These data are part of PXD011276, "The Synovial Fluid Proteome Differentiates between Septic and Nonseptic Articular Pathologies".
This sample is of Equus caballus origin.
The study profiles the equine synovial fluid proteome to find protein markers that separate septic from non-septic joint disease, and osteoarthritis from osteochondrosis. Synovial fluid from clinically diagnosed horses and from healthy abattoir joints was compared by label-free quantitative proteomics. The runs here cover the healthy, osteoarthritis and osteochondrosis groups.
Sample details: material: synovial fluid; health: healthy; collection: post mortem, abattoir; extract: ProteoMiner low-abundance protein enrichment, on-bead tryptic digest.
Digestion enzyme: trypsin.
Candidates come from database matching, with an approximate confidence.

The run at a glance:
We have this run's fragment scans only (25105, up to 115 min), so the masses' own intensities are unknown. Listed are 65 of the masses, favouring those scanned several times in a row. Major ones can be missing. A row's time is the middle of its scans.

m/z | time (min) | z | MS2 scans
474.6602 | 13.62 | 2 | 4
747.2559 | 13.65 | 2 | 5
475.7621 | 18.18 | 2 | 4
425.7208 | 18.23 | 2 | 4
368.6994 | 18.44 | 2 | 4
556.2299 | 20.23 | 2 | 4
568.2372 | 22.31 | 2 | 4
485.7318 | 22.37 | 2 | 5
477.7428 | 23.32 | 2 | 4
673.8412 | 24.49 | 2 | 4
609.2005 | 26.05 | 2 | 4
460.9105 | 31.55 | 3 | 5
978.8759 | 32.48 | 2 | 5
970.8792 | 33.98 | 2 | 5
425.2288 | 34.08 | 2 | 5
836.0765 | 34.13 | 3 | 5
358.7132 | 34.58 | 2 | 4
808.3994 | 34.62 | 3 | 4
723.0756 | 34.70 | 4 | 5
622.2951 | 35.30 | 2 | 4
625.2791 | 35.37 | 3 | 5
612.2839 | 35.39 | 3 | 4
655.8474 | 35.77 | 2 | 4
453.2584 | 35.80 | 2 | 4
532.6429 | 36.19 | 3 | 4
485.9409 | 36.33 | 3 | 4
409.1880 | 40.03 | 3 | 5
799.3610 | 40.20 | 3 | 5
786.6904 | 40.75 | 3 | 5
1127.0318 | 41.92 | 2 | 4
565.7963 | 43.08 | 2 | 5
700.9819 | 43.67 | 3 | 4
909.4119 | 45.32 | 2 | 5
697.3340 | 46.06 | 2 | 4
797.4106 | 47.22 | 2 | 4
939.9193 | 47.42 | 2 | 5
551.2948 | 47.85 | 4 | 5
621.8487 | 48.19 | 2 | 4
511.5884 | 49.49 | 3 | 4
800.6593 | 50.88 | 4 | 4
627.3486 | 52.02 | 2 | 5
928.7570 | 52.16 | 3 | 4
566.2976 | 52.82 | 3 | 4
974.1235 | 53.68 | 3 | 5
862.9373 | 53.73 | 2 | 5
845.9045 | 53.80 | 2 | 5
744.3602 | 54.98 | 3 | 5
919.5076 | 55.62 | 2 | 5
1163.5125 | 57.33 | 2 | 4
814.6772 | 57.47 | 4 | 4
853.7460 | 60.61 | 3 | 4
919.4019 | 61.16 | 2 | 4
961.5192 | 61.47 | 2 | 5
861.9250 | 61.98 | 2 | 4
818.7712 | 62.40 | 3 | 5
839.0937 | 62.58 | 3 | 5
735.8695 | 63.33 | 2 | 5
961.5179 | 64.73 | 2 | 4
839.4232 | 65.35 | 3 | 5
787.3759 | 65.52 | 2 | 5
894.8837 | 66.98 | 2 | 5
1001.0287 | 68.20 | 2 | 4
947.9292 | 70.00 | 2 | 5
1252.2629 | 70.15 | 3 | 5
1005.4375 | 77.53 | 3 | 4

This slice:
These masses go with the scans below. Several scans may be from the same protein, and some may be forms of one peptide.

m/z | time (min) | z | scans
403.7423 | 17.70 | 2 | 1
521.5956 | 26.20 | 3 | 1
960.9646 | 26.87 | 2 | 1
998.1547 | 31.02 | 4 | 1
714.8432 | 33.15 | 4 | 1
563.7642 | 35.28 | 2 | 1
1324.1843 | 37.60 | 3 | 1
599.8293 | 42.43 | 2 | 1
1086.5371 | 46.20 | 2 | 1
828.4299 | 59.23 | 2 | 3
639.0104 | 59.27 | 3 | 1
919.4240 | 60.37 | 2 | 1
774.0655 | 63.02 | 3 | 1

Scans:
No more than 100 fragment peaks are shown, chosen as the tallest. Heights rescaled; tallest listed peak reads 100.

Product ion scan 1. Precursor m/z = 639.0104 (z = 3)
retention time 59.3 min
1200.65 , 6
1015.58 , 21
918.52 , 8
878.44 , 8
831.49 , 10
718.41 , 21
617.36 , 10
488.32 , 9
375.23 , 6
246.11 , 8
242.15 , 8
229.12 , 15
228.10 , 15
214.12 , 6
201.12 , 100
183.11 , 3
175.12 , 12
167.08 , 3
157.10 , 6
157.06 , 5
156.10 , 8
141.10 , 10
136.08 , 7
Explained peaks:
  175.12 y1+
  375.23 y3+
  488.32 y4+
  617.36 y5+
  718.41 y6+
  831.49 y7+
  918.52 y8+
  1015.58 y9+
  1200.65 y11+
  229.12 b2+
  201.12 a2+
  228.10 SSA-H2O internal
  242.15 LQ internal
  246.11 SSA internal
Assignment: DISSALQANPSLTELSLR
Estimated confidence: 99%
Source protein: Ribonuclease inhibitor (RNH1, A0A3Q2GW51)

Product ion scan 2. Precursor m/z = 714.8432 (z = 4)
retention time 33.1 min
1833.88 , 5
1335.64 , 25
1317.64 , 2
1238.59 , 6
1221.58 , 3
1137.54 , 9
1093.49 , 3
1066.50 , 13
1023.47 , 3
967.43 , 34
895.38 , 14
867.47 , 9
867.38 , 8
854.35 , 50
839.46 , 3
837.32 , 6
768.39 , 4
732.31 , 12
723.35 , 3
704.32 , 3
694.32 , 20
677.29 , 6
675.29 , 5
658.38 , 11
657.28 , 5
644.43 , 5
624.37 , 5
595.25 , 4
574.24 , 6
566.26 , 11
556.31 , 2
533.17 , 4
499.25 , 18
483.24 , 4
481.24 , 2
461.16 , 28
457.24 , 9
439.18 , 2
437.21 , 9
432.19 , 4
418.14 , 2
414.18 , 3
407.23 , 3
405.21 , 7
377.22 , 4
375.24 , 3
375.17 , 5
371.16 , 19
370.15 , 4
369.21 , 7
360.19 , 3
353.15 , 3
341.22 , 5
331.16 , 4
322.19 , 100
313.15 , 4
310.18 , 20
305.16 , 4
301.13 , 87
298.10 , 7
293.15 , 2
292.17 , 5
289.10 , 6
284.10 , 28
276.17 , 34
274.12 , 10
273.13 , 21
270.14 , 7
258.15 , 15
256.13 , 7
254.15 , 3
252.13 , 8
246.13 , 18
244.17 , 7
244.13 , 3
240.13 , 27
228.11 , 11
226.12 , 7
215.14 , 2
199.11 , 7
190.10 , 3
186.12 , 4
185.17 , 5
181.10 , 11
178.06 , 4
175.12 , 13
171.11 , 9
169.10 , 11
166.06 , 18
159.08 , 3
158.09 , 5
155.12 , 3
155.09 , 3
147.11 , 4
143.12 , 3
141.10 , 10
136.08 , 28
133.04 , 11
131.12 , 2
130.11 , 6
Explained peaks:
  175.12 y1+
  322.19 y2+
  437.21 y3+
  566.26 y4+
  694.32 y5+
  854.35 y6+
  967.43 y7+
  1066.50 y8+
  1137.54 y9+
  1238.59 y10+
  1335.64 y11+
  1833.88 y16+
  301.13 b2+
  461.16 b3+
  574.24 b4+
  675.29 b5+
  732.31 b6+
  895.38 b7+
  1023.47 b8+
  158.09 y1-NH3+
  305.16 y2-NH3+
  677.29 y5-NH3+
  837.32 y6-NH3+
  1317.64 y11-H2O+
  657.28 b5-H2O+
  273.13 a2+
  704.32 a6+
  141.10 PA-CO internal
  143.12 AV-CO internal
  159.08 TG internal
  169.10 PA internal
  171.11 AV internal
  181.10 PT-H2O internal
  199.11 PT internal
  215.14 LT internal
  244.13 DK internal
  246.13 C(cam)L-CO internal
  252.13 PTA-H2O internal
  256.13 PAS internal
  270.14 PTA internal
  274.12 C(cam)L internal
  289.10 C(cam)Q internal
  292.17 YK internal
  298.10 HC(cam) internal
  313.15 SDK-H2O internal
  331.16 SDK internal
  369.21 PTAV internal
  371.16 PASD internal
  375.17 C(cam)LT internal
  418.14 C(cam)QE internal
  432.19 C(cam)LTG internal
  499.25 PASDK internal
  533.17 C(cam)QED internal
  133.04 Imm-C(cam)
  136.08 Imm-Y
Assignment: YHC(cam)LTGYKPASDKPTAVIC(cam)QEDFR
Estimated confidence: 99%
Source protein: Complement component 4 binding protein alpha (C4BPA, A0A3Q2HVB6)

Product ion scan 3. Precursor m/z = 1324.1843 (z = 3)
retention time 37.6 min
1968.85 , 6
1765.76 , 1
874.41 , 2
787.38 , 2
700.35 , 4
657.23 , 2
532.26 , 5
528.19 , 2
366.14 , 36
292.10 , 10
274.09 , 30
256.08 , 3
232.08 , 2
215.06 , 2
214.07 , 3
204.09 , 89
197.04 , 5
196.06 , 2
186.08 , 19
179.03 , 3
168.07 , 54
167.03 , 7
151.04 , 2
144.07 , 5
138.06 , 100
Explained peaks:
  532.26 y4+
  700.35 y6+
  787.38 y7+
  874.41 y8+
  138.06 ox HexNAc fragment
  144.07 ox HexNAc fragment
  168.07 ox HexNAc-2H2O
  186.08 ox HexNAc-H2O
  204.09 ox HexNAc
  274.09 ox NeuAc-H2O
  292.10 ox NeuAc
  366.14 ox HexHexNAc
  528.19 ox Hex2HexNAc
  657.23 ox HexHexNAcNeuAc
  1765.76 Y0+
  1968.85 Y1+
Assignment: LSC(cam)N(HexNAc4Hex5NeuAc2)SSGWSSPAPQC(cam)K
Estimated confidence: 90%
Source protein: Complement component 4 binding protein alpha (C4BPA, A0A3Q2HVB6)

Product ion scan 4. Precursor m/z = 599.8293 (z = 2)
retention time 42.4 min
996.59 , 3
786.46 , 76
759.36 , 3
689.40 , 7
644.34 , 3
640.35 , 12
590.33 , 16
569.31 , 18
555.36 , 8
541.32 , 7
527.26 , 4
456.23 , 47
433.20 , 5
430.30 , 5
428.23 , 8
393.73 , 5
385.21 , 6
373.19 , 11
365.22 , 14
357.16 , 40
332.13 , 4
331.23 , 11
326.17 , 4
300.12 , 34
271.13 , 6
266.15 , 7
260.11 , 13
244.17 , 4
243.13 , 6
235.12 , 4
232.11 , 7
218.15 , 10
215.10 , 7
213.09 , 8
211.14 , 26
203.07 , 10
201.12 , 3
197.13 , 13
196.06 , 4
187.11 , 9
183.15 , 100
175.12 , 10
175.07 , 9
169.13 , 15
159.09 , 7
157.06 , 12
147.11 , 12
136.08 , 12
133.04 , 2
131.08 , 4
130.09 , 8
Explained peaks:
  147.11 y1+
  218.15 y2+
  331.23 y3+
  430.30 y4+
  590.33 y5+
  689.40 y6+
  786.46 y7+
  393.73 y7++
  996.59 y9+
  203.07 b2+
  300.12 b3+
  130.09 y1-NH3+
  201.12 y2-NH3+
  175.07 a2+
  326.17 DPL internal
  357.16 PVC(cam) internal
  373.19 C(cam)VI internal
  456.23 PVC(cam)V internal
  569.31 PVC(cam)VI internal
  640.35 PVC(cam)VIA internal
  133.04 Imm-C(cam)
Assignment: SDPLPVC(cam)VIAK
Estimated confidence: 99%
Source protein: Complement component 4 binding protein alpha (C4BPA, A0A3Q2HVB6)

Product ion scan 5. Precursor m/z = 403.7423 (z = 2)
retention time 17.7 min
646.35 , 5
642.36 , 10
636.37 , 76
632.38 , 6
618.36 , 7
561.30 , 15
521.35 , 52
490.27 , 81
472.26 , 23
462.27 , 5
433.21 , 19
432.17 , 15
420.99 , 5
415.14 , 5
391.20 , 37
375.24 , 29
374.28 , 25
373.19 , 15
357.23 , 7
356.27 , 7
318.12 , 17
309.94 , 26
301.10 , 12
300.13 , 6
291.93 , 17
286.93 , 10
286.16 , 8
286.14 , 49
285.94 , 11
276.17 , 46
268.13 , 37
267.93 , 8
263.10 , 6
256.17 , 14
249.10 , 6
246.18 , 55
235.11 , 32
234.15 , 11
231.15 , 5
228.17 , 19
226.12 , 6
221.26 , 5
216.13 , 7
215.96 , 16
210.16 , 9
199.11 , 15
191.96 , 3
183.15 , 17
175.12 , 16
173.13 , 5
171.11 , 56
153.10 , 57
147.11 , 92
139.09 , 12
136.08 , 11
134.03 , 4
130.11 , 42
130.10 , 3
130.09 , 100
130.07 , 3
Explained peaks:
  147.11 y1+
  246.18 y2+
  374.28 y3+
  521.35 y4+
  636.37 y5+
  171.11 b2+
  286.14 b3+
  433.21 b4+
  561.30 b5+
  130.09 y1-NH3+
  228.17 y2-H2O+
  356.27 y3-H2O+
  618.36 y5-H2O+
  153.10 b2-H2O+
  268.13 b3-H2O+
  642.36 b6-H2O+
  235.11 DF-CO internal
  263.10 DF internal
  276.17 FK internal
  375.24 FKV internal
  391.20 DFK internal
  490.27 DFKV internal
Assignment: GIDFKVK
Estimated confidence: 98%
Source protein: Ras-related protein Rab-3 (RAB3D, F7DZ70)

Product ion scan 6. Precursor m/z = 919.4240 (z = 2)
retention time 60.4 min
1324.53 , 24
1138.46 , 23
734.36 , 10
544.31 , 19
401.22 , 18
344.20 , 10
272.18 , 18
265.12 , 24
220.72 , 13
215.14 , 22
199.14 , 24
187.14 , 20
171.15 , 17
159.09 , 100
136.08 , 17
Explained peaks:
  734.36 y7+
  1138.46 y10+
  1324.53 y11+
  215.14 b2+
  401.22 b3+
  187.14 a2+
  159.09 Imm-W
Assignment: TLWLWEC(cam)DITAGGC(cam)R
Estimated confidence: 90%
Source protein: Ribonuclease inhibitor (RNH1, A0A3Q2GW51)

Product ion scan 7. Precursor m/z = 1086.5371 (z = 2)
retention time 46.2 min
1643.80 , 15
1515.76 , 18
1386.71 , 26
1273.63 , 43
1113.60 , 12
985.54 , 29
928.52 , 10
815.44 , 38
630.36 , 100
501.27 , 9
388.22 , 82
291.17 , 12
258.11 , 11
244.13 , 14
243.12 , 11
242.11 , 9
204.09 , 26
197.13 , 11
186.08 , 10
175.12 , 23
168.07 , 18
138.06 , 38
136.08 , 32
Explained peaks:
  175.12 y1+
  630.36 y6+
  815.44 y8+
  928.52 y9+
  985.54 y10+
  1113.60 y11+
  1273.63 y12+
  1386.71 y13+
  1515.76 y14+
  242.11 PGS internal
  244.13 SGV internal
  258.11 QE internal
Assignment: LGDSGVQELC(cam)QGLGQPGSTLR
Estimated confidence: 99%
Source protein: Ribonuclease inhibitor (RNH1, A0A3Q2GW51)

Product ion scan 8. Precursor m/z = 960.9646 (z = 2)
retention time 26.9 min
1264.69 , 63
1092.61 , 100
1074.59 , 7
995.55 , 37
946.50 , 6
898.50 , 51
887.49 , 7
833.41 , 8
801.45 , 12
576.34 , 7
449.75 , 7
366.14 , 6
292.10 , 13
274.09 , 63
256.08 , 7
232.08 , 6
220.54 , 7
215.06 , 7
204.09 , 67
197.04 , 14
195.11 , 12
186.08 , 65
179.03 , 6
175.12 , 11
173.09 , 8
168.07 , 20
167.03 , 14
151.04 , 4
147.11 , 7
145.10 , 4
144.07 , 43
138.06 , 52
Explained peaks:
  147.11 y1+
  576.34 y5+
  801.45 y8+
  898.50 y9+
  449.75 y9++
  995.55 y10+
  1092.61 y11+
  173.09 b2+
  1074.59 y11-H2O+
  145.10 a2+
  138.06 ox HexNAc fragment
  144.07 ox HexNAc fragment
  168.07 ox HexNAc-2H2O
  186.08 ox HexNAc-H2O
  204.09 ox HexNAc
  274.09 ox NeuAc-H2O
  292.10 ox NeuAc
  366.14 ox HexHexNAc
  1264.69 Y0+
  195.11 PP internal
Assignment: TAPPPPGASQTIK + O-linked sugar of composition HexNAc1Hex1NeuAc1 (+656.228 Da) (site open)
Estimated confidence: 90%
Source protein: Uncharacterized protein (A0A9L0TEW1)

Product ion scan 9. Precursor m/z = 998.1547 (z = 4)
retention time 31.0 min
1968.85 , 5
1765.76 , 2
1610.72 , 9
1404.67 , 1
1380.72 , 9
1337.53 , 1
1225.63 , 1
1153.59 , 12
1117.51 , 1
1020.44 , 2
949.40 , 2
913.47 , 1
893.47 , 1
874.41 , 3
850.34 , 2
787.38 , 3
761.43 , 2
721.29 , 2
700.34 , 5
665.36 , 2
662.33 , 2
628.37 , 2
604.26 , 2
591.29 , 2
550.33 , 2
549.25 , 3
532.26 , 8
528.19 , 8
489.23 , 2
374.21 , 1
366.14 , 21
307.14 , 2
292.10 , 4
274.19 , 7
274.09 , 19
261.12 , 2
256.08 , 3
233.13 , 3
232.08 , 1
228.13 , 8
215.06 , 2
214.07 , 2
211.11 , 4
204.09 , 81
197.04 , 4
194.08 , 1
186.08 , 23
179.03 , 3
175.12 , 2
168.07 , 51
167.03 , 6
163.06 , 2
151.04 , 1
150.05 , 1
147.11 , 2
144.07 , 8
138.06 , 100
Explained peaks:
  147.11 y1+
  307.14 y2+
  532.26 y4+
  700.34 y6+
  787.38 y7+
  874.41 y8+
  1117.51 y10+
  138.06 ox HexNAc fragment
  144.07 ox HexNAc fragment
  168.07 ox HexNAc-2H2O
  186.08 ox HexNAc-H2O
  204.09 ox HexNAc
  366.14 ox HexHexNAc
  528.19 ox Hex2HexNAc
  1765.76 Y0+
  1968.85 Y1+
Assignment: LSC(cam)NSSGWSSPAPQC(cam)K with an N-glycan of about 2223 Da, composition not settled, taking the precursor as the M+1 isotope peak
Estimated confidence: 90%
Source protein: Complement component 4 binding protein alpha (C4BPA, A0A3Q2HVB6)

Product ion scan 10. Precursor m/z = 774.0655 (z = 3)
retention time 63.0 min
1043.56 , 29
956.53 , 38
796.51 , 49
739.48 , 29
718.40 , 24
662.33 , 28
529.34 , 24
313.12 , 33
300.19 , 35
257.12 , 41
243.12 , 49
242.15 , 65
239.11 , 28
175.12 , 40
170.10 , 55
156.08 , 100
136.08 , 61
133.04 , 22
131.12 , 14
Explained peaks:
  175.12 y1+
  529.34 y5+
  739.48 y7+
  796.51 y8+
  956.53 y9+
  1043.56 y10+
  242.15 b2+
  133.04 Imm-C(cam)
  136.08 Imm-Y
Assignment: LQLEYC(cam)NLTAASC(cam)GPLAAVLR
Estimated confidence: 90%
Source protein: Ribonuclease inhibitor (RNH1, A0A3Q2GW51)

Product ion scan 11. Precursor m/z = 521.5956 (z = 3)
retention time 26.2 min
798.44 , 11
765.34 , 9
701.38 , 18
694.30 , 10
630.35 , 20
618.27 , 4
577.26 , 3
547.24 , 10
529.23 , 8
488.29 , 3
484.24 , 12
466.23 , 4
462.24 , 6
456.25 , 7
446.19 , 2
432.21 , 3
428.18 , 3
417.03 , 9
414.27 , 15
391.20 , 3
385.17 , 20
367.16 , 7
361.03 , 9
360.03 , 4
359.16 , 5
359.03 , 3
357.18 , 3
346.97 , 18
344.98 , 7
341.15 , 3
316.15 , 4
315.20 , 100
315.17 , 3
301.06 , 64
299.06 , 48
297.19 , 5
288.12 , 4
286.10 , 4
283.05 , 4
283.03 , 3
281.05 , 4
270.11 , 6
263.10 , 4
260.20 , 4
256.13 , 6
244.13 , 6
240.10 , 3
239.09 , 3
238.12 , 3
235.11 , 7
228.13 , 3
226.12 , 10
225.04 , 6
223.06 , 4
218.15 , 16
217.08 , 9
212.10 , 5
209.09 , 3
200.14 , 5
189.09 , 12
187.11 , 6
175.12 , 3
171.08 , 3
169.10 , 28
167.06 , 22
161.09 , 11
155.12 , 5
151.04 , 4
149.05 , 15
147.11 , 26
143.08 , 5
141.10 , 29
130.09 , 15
Explained peaks:
  147.11 y1+
  218.15 y2+
  315.20 y3+
  414.27 y4+
  630.35 y6+
  701.38 y7+
  798.44 y8+
  189.09 b2+
  432.21 b4+
  547.24 b5+
  694.30 b6+
  765.34 b7+
  130.09 y1-NH3+
  200.14 y2-H2O+
  297.19 y3-H2O+
  171.08 b2-H2O+
  286.10 b3-H2O+
  529.23 b5-H2O+
  161.09 a2+
  238.12 PAS-H2O internal
  256.13 PAS internal
  270.11 ASE-H2O internal
  288.12 ASE internal
  316.15 SEV internal
  359.16 DKD internal
  385.17 PASE internal
  391.20 KDF internal
  446.19 SDKD internal
  462.24 KDFA internal
  484.24 PASEV internal
Assignment: TSDKDFAPASEVPAK
Estimated confidence: 99%
Source protein: Uncharacterized protein (A0A9L0TEW1)

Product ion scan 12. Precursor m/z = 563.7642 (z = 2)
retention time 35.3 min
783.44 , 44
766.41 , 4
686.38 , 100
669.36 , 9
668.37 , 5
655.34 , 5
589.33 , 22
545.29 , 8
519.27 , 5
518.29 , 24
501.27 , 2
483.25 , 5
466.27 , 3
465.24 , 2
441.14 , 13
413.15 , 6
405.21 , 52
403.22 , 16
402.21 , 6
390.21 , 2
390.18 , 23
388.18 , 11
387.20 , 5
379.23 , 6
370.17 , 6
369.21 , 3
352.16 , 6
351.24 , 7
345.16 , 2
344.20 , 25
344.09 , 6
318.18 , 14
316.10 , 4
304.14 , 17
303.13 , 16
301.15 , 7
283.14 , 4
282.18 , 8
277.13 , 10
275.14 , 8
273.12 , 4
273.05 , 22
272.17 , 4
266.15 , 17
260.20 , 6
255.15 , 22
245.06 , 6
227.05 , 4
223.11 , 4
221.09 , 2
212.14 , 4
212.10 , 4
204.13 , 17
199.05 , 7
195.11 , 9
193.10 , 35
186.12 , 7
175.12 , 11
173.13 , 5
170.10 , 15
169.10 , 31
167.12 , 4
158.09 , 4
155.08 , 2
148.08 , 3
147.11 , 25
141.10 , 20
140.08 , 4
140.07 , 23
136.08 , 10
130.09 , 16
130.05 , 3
Explained peaks:
  147.11 y1+
  204.13 y2+
  318.18 y3+
  405.21 y4+
  518.29 y5+
  589.33 y6+
  686.38 y7+
  783.44 y8+
  273.05 b2+
  344.09 b3+
  441.14 b4+
  130.09 y1-NH3+
  186.12 y2-H2O+
  301.15 y3-NH3+
  387.20 y4-H2O+
  388.18 y4-NH3+
  501.27 y5-NH3+
  668.37 y7-H2O+
  669.36 y7-NH3+
  766.41 y8-NH3+
  483.25 y10-H2O++
  245.06 a2+
  316.10 a3+
  413.15 a4+
  141.10 AP-CO internal
  167.12 PP-CO internal
  169.10 AP internal
  195.11 PP internal
  266.15 APP internal
  282.18 PAI internal
  369.21 PAIS internal
  379.23 PPAI internal
  466.27 PPAIS internal
Assignment: C(pyrocam)EAPPAISNGK
Estimated confidence: 75%
Source protein: a variant or close relative of Complement component 4 binding protein alpha (C4BPA, A0A3Q2HVB6), if the peptide is right

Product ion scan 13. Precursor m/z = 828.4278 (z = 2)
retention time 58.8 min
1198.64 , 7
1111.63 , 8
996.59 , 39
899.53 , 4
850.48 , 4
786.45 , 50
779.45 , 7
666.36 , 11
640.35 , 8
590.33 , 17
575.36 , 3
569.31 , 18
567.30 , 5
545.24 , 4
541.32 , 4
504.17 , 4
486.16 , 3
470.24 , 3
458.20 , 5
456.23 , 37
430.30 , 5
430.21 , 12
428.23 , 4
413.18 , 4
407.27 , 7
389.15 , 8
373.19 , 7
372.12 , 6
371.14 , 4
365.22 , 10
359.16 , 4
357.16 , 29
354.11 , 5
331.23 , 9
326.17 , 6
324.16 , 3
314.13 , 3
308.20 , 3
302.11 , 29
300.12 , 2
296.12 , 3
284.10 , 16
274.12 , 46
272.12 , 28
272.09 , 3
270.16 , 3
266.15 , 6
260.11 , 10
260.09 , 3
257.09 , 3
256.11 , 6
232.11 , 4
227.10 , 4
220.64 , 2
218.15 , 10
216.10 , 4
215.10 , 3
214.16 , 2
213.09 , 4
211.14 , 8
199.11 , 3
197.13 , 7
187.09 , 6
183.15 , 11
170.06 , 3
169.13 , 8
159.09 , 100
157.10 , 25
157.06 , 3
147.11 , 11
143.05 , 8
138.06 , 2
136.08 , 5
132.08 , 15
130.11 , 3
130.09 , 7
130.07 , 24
Relative to scan 4, the neutral mass is about 457.20 Da heavier. Shared peaks include scan 4's y1+, y2+, y3+, y4+, y5+, y7+ and y9+.
Explained peaks:
  147.11 y1+
  218.15 y2+
  331.23 y3+
  430.30 y4+
  590.33 y5+
  786.45 y7+
  899.53 y8+
  996.59 y9+
  1111.63 y10+
  1198.64 y11+
  157.10 b2+
  272.12 b3+
  458.20 b4+
  545.24 b5+
  130.09 y1-NH3+
  430.21 a4+
  169.13 PV-CO internal
  183.15 PL-CO internal
  197.13 PV internal
  211.14 PL internal
  213.09 DP internal
  215.10 VD internal
  232.11 VC(cam)-CO internal
  256.11 WS-H2O internal
  260.11 VC(cam) internal
  274.12 WS internal
  300.12 SDP internal
  302.11 DW internal
  308.20 PLP internal
  326.17 DPL internal
  357.16 PVC(cam) internal
  371.14 DWS-H2O internal
  373.19 C(cam)VI internal
  389.15 DWS internal
  407.27 PLPV internal
  456.23 PVC(cam)V internal
  470.24 LPVC(cam) internal
  504.17 DWSD internal
  567.30 PLPVC(cam) internal
  569.31 PVC(cam)VI internal
  640.35 PVC(cam)VIA internal
  666.36 PLPVC(cam)V internal
  159.09 Imm-W
Assignment: GVDWSDPLPVC(cam)VIAK
Estimated confidence: 99%
Source protein: Complement component 4 binding protein alpha (C4BPA, A0A3Q2HVB6)

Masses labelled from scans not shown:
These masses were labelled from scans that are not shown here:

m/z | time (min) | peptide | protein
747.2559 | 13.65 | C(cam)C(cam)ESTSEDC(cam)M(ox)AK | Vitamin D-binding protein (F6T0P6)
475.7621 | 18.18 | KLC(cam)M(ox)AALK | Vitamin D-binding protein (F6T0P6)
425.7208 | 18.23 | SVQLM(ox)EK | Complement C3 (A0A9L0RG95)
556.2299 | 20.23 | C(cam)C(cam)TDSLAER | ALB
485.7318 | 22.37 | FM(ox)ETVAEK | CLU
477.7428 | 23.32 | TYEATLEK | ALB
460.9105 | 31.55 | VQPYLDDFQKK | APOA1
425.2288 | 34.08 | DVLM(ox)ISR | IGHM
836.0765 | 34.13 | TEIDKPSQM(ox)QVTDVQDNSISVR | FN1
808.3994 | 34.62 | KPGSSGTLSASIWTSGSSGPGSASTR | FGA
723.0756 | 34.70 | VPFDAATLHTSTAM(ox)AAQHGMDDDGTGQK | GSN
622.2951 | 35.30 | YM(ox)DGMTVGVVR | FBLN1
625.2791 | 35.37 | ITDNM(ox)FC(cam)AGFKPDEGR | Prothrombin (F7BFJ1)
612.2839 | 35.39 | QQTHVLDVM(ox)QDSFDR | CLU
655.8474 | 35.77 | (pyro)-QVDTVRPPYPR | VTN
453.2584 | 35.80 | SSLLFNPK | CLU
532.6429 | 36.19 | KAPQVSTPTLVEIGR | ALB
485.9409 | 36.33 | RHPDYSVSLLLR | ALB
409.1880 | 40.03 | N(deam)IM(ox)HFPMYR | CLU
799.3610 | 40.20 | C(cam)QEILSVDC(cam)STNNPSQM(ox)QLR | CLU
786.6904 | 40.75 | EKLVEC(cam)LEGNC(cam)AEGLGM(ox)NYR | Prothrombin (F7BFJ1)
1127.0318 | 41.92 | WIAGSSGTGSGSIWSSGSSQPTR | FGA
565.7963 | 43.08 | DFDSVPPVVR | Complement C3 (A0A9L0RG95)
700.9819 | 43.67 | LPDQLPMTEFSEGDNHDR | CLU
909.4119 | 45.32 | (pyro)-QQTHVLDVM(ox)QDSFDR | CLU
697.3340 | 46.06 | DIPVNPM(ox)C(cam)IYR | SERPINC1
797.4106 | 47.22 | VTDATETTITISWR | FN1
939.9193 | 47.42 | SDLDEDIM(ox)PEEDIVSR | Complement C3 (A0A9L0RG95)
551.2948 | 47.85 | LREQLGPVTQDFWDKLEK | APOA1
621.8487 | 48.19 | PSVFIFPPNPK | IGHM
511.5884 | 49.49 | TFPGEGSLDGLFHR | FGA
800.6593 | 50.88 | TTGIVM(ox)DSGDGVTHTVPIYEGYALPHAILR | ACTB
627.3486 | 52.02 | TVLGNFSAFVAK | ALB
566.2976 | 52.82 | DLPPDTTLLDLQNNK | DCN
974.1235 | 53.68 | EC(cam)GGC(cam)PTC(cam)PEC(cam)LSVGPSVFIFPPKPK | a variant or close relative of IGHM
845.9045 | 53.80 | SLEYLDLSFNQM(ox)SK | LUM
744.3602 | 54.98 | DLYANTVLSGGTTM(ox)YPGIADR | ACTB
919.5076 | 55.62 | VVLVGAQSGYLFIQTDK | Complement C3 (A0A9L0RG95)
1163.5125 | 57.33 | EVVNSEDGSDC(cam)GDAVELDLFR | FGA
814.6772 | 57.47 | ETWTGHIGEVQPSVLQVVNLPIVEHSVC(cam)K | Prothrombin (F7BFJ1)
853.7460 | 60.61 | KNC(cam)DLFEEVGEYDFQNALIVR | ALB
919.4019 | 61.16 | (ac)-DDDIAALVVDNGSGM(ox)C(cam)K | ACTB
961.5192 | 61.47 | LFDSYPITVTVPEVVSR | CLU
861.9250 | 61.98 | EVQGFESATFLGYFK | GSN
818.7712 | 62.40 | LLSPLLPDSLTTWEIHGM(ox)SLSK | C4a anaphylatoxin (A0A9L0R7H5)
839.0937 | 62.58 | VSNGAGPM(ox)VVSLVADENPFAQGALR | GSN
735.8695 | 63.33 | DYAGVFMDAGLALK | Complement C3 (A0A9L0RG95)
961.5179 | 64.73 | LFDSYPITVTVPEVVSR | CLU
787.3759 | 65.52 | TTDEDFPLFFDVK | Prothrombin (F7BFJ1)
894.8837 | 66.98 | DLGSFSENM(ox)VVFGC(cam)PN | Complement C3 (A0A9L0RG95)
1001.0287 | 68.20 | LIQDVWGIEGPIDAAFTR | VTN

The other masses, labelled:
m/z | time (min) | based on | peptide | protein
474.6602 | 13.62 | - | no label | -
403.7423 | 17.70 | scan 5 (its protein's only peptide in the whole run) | GIDFKVK | RAB3D (rests on one peptide)
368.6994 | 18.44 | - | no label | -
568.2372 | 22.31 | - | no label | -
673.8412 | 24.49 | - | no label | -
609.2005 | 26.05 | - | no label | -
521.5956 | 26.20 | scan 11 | TSDKDFAPASEVPAK | Uncharacterized protein (A0A9L0TEW1)
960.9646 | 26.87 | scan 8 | TAPPPPGASQTIK, carrying O-linked sugar of composition HexNAc1Hex1NeuAc1 (+656.228 Da) at an undetermined site | Uncharacterized protein (A0A9L0TEW1)
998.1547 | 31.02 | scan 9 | LSC(cam)NSSGWSSPAPQC(cam)K plus an N-glycan near 2223 Da; its composition is open, taking the precursor as the M+1 isotope peak | C4BPA
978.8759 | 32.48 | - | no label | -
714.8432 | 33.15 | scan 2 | YHC(cam)LTGYKPASDKPTAVIC(cam)QEDFR | C4BPA
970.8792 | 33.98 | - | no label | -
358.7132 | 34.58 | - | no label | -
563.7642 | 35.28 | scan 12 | C(pyrocam)EAPPAISNGK (uncertain) | a variant or close relative of C4BPA, if the peptide is right
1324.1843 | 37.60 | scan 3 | LSC(cam)N(HexNAc4Hex5NeuAc2)SSGWSSPAPQC(cam)K | C4BPA
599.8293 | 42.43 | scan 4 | SDPLPVC(cam)VIAK | C4BPA
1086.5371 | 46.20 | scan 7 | LGDSGVQELC(cam)QGLGQPGSTLR | RNH1
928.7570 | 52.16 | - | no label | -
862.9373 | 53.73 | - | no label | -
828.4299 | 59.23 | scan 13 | GVDWSDPLPVC(cam)VIAK | C4BPA
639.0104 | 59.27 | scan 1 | DISSALQANPSLTELSLR | RNH1
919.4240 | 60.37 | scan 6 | TLWLWEC(cam)DITAGGC(cam)R | RNH1
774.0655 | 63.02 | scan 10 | LQLEYC(cam)NLTAASC(cam)GPLAAVLR | RNH1
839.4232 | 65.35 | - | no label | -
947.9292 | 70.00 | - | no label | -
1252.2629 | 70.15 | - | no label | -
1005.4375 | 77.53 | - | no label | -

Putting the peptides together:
- Scans 1, 6, 7 and 10: 4 peptides of Ribonuclease inhibitor (RNH1, A0A3Q2GW51). These scans cover residues 269-286, 369-389, 482-496 and 575-595 of its 683 residues.
- Scans 2, 3, 4, 9 and 13: 4 peptides of Complement component 4 binding protein alpha (C4BPA, A0A3Q2HVB6). These scans cover residues 277-291, 450-473 and 583-598 of its 714 residues. Scan 12 may belong here too.
- Scans 8 and 11: 2 peptides of Uncharacterized protein (A0A9L0TEW1). These scans cover residues 27-39 and 222-236 of its 333 residues.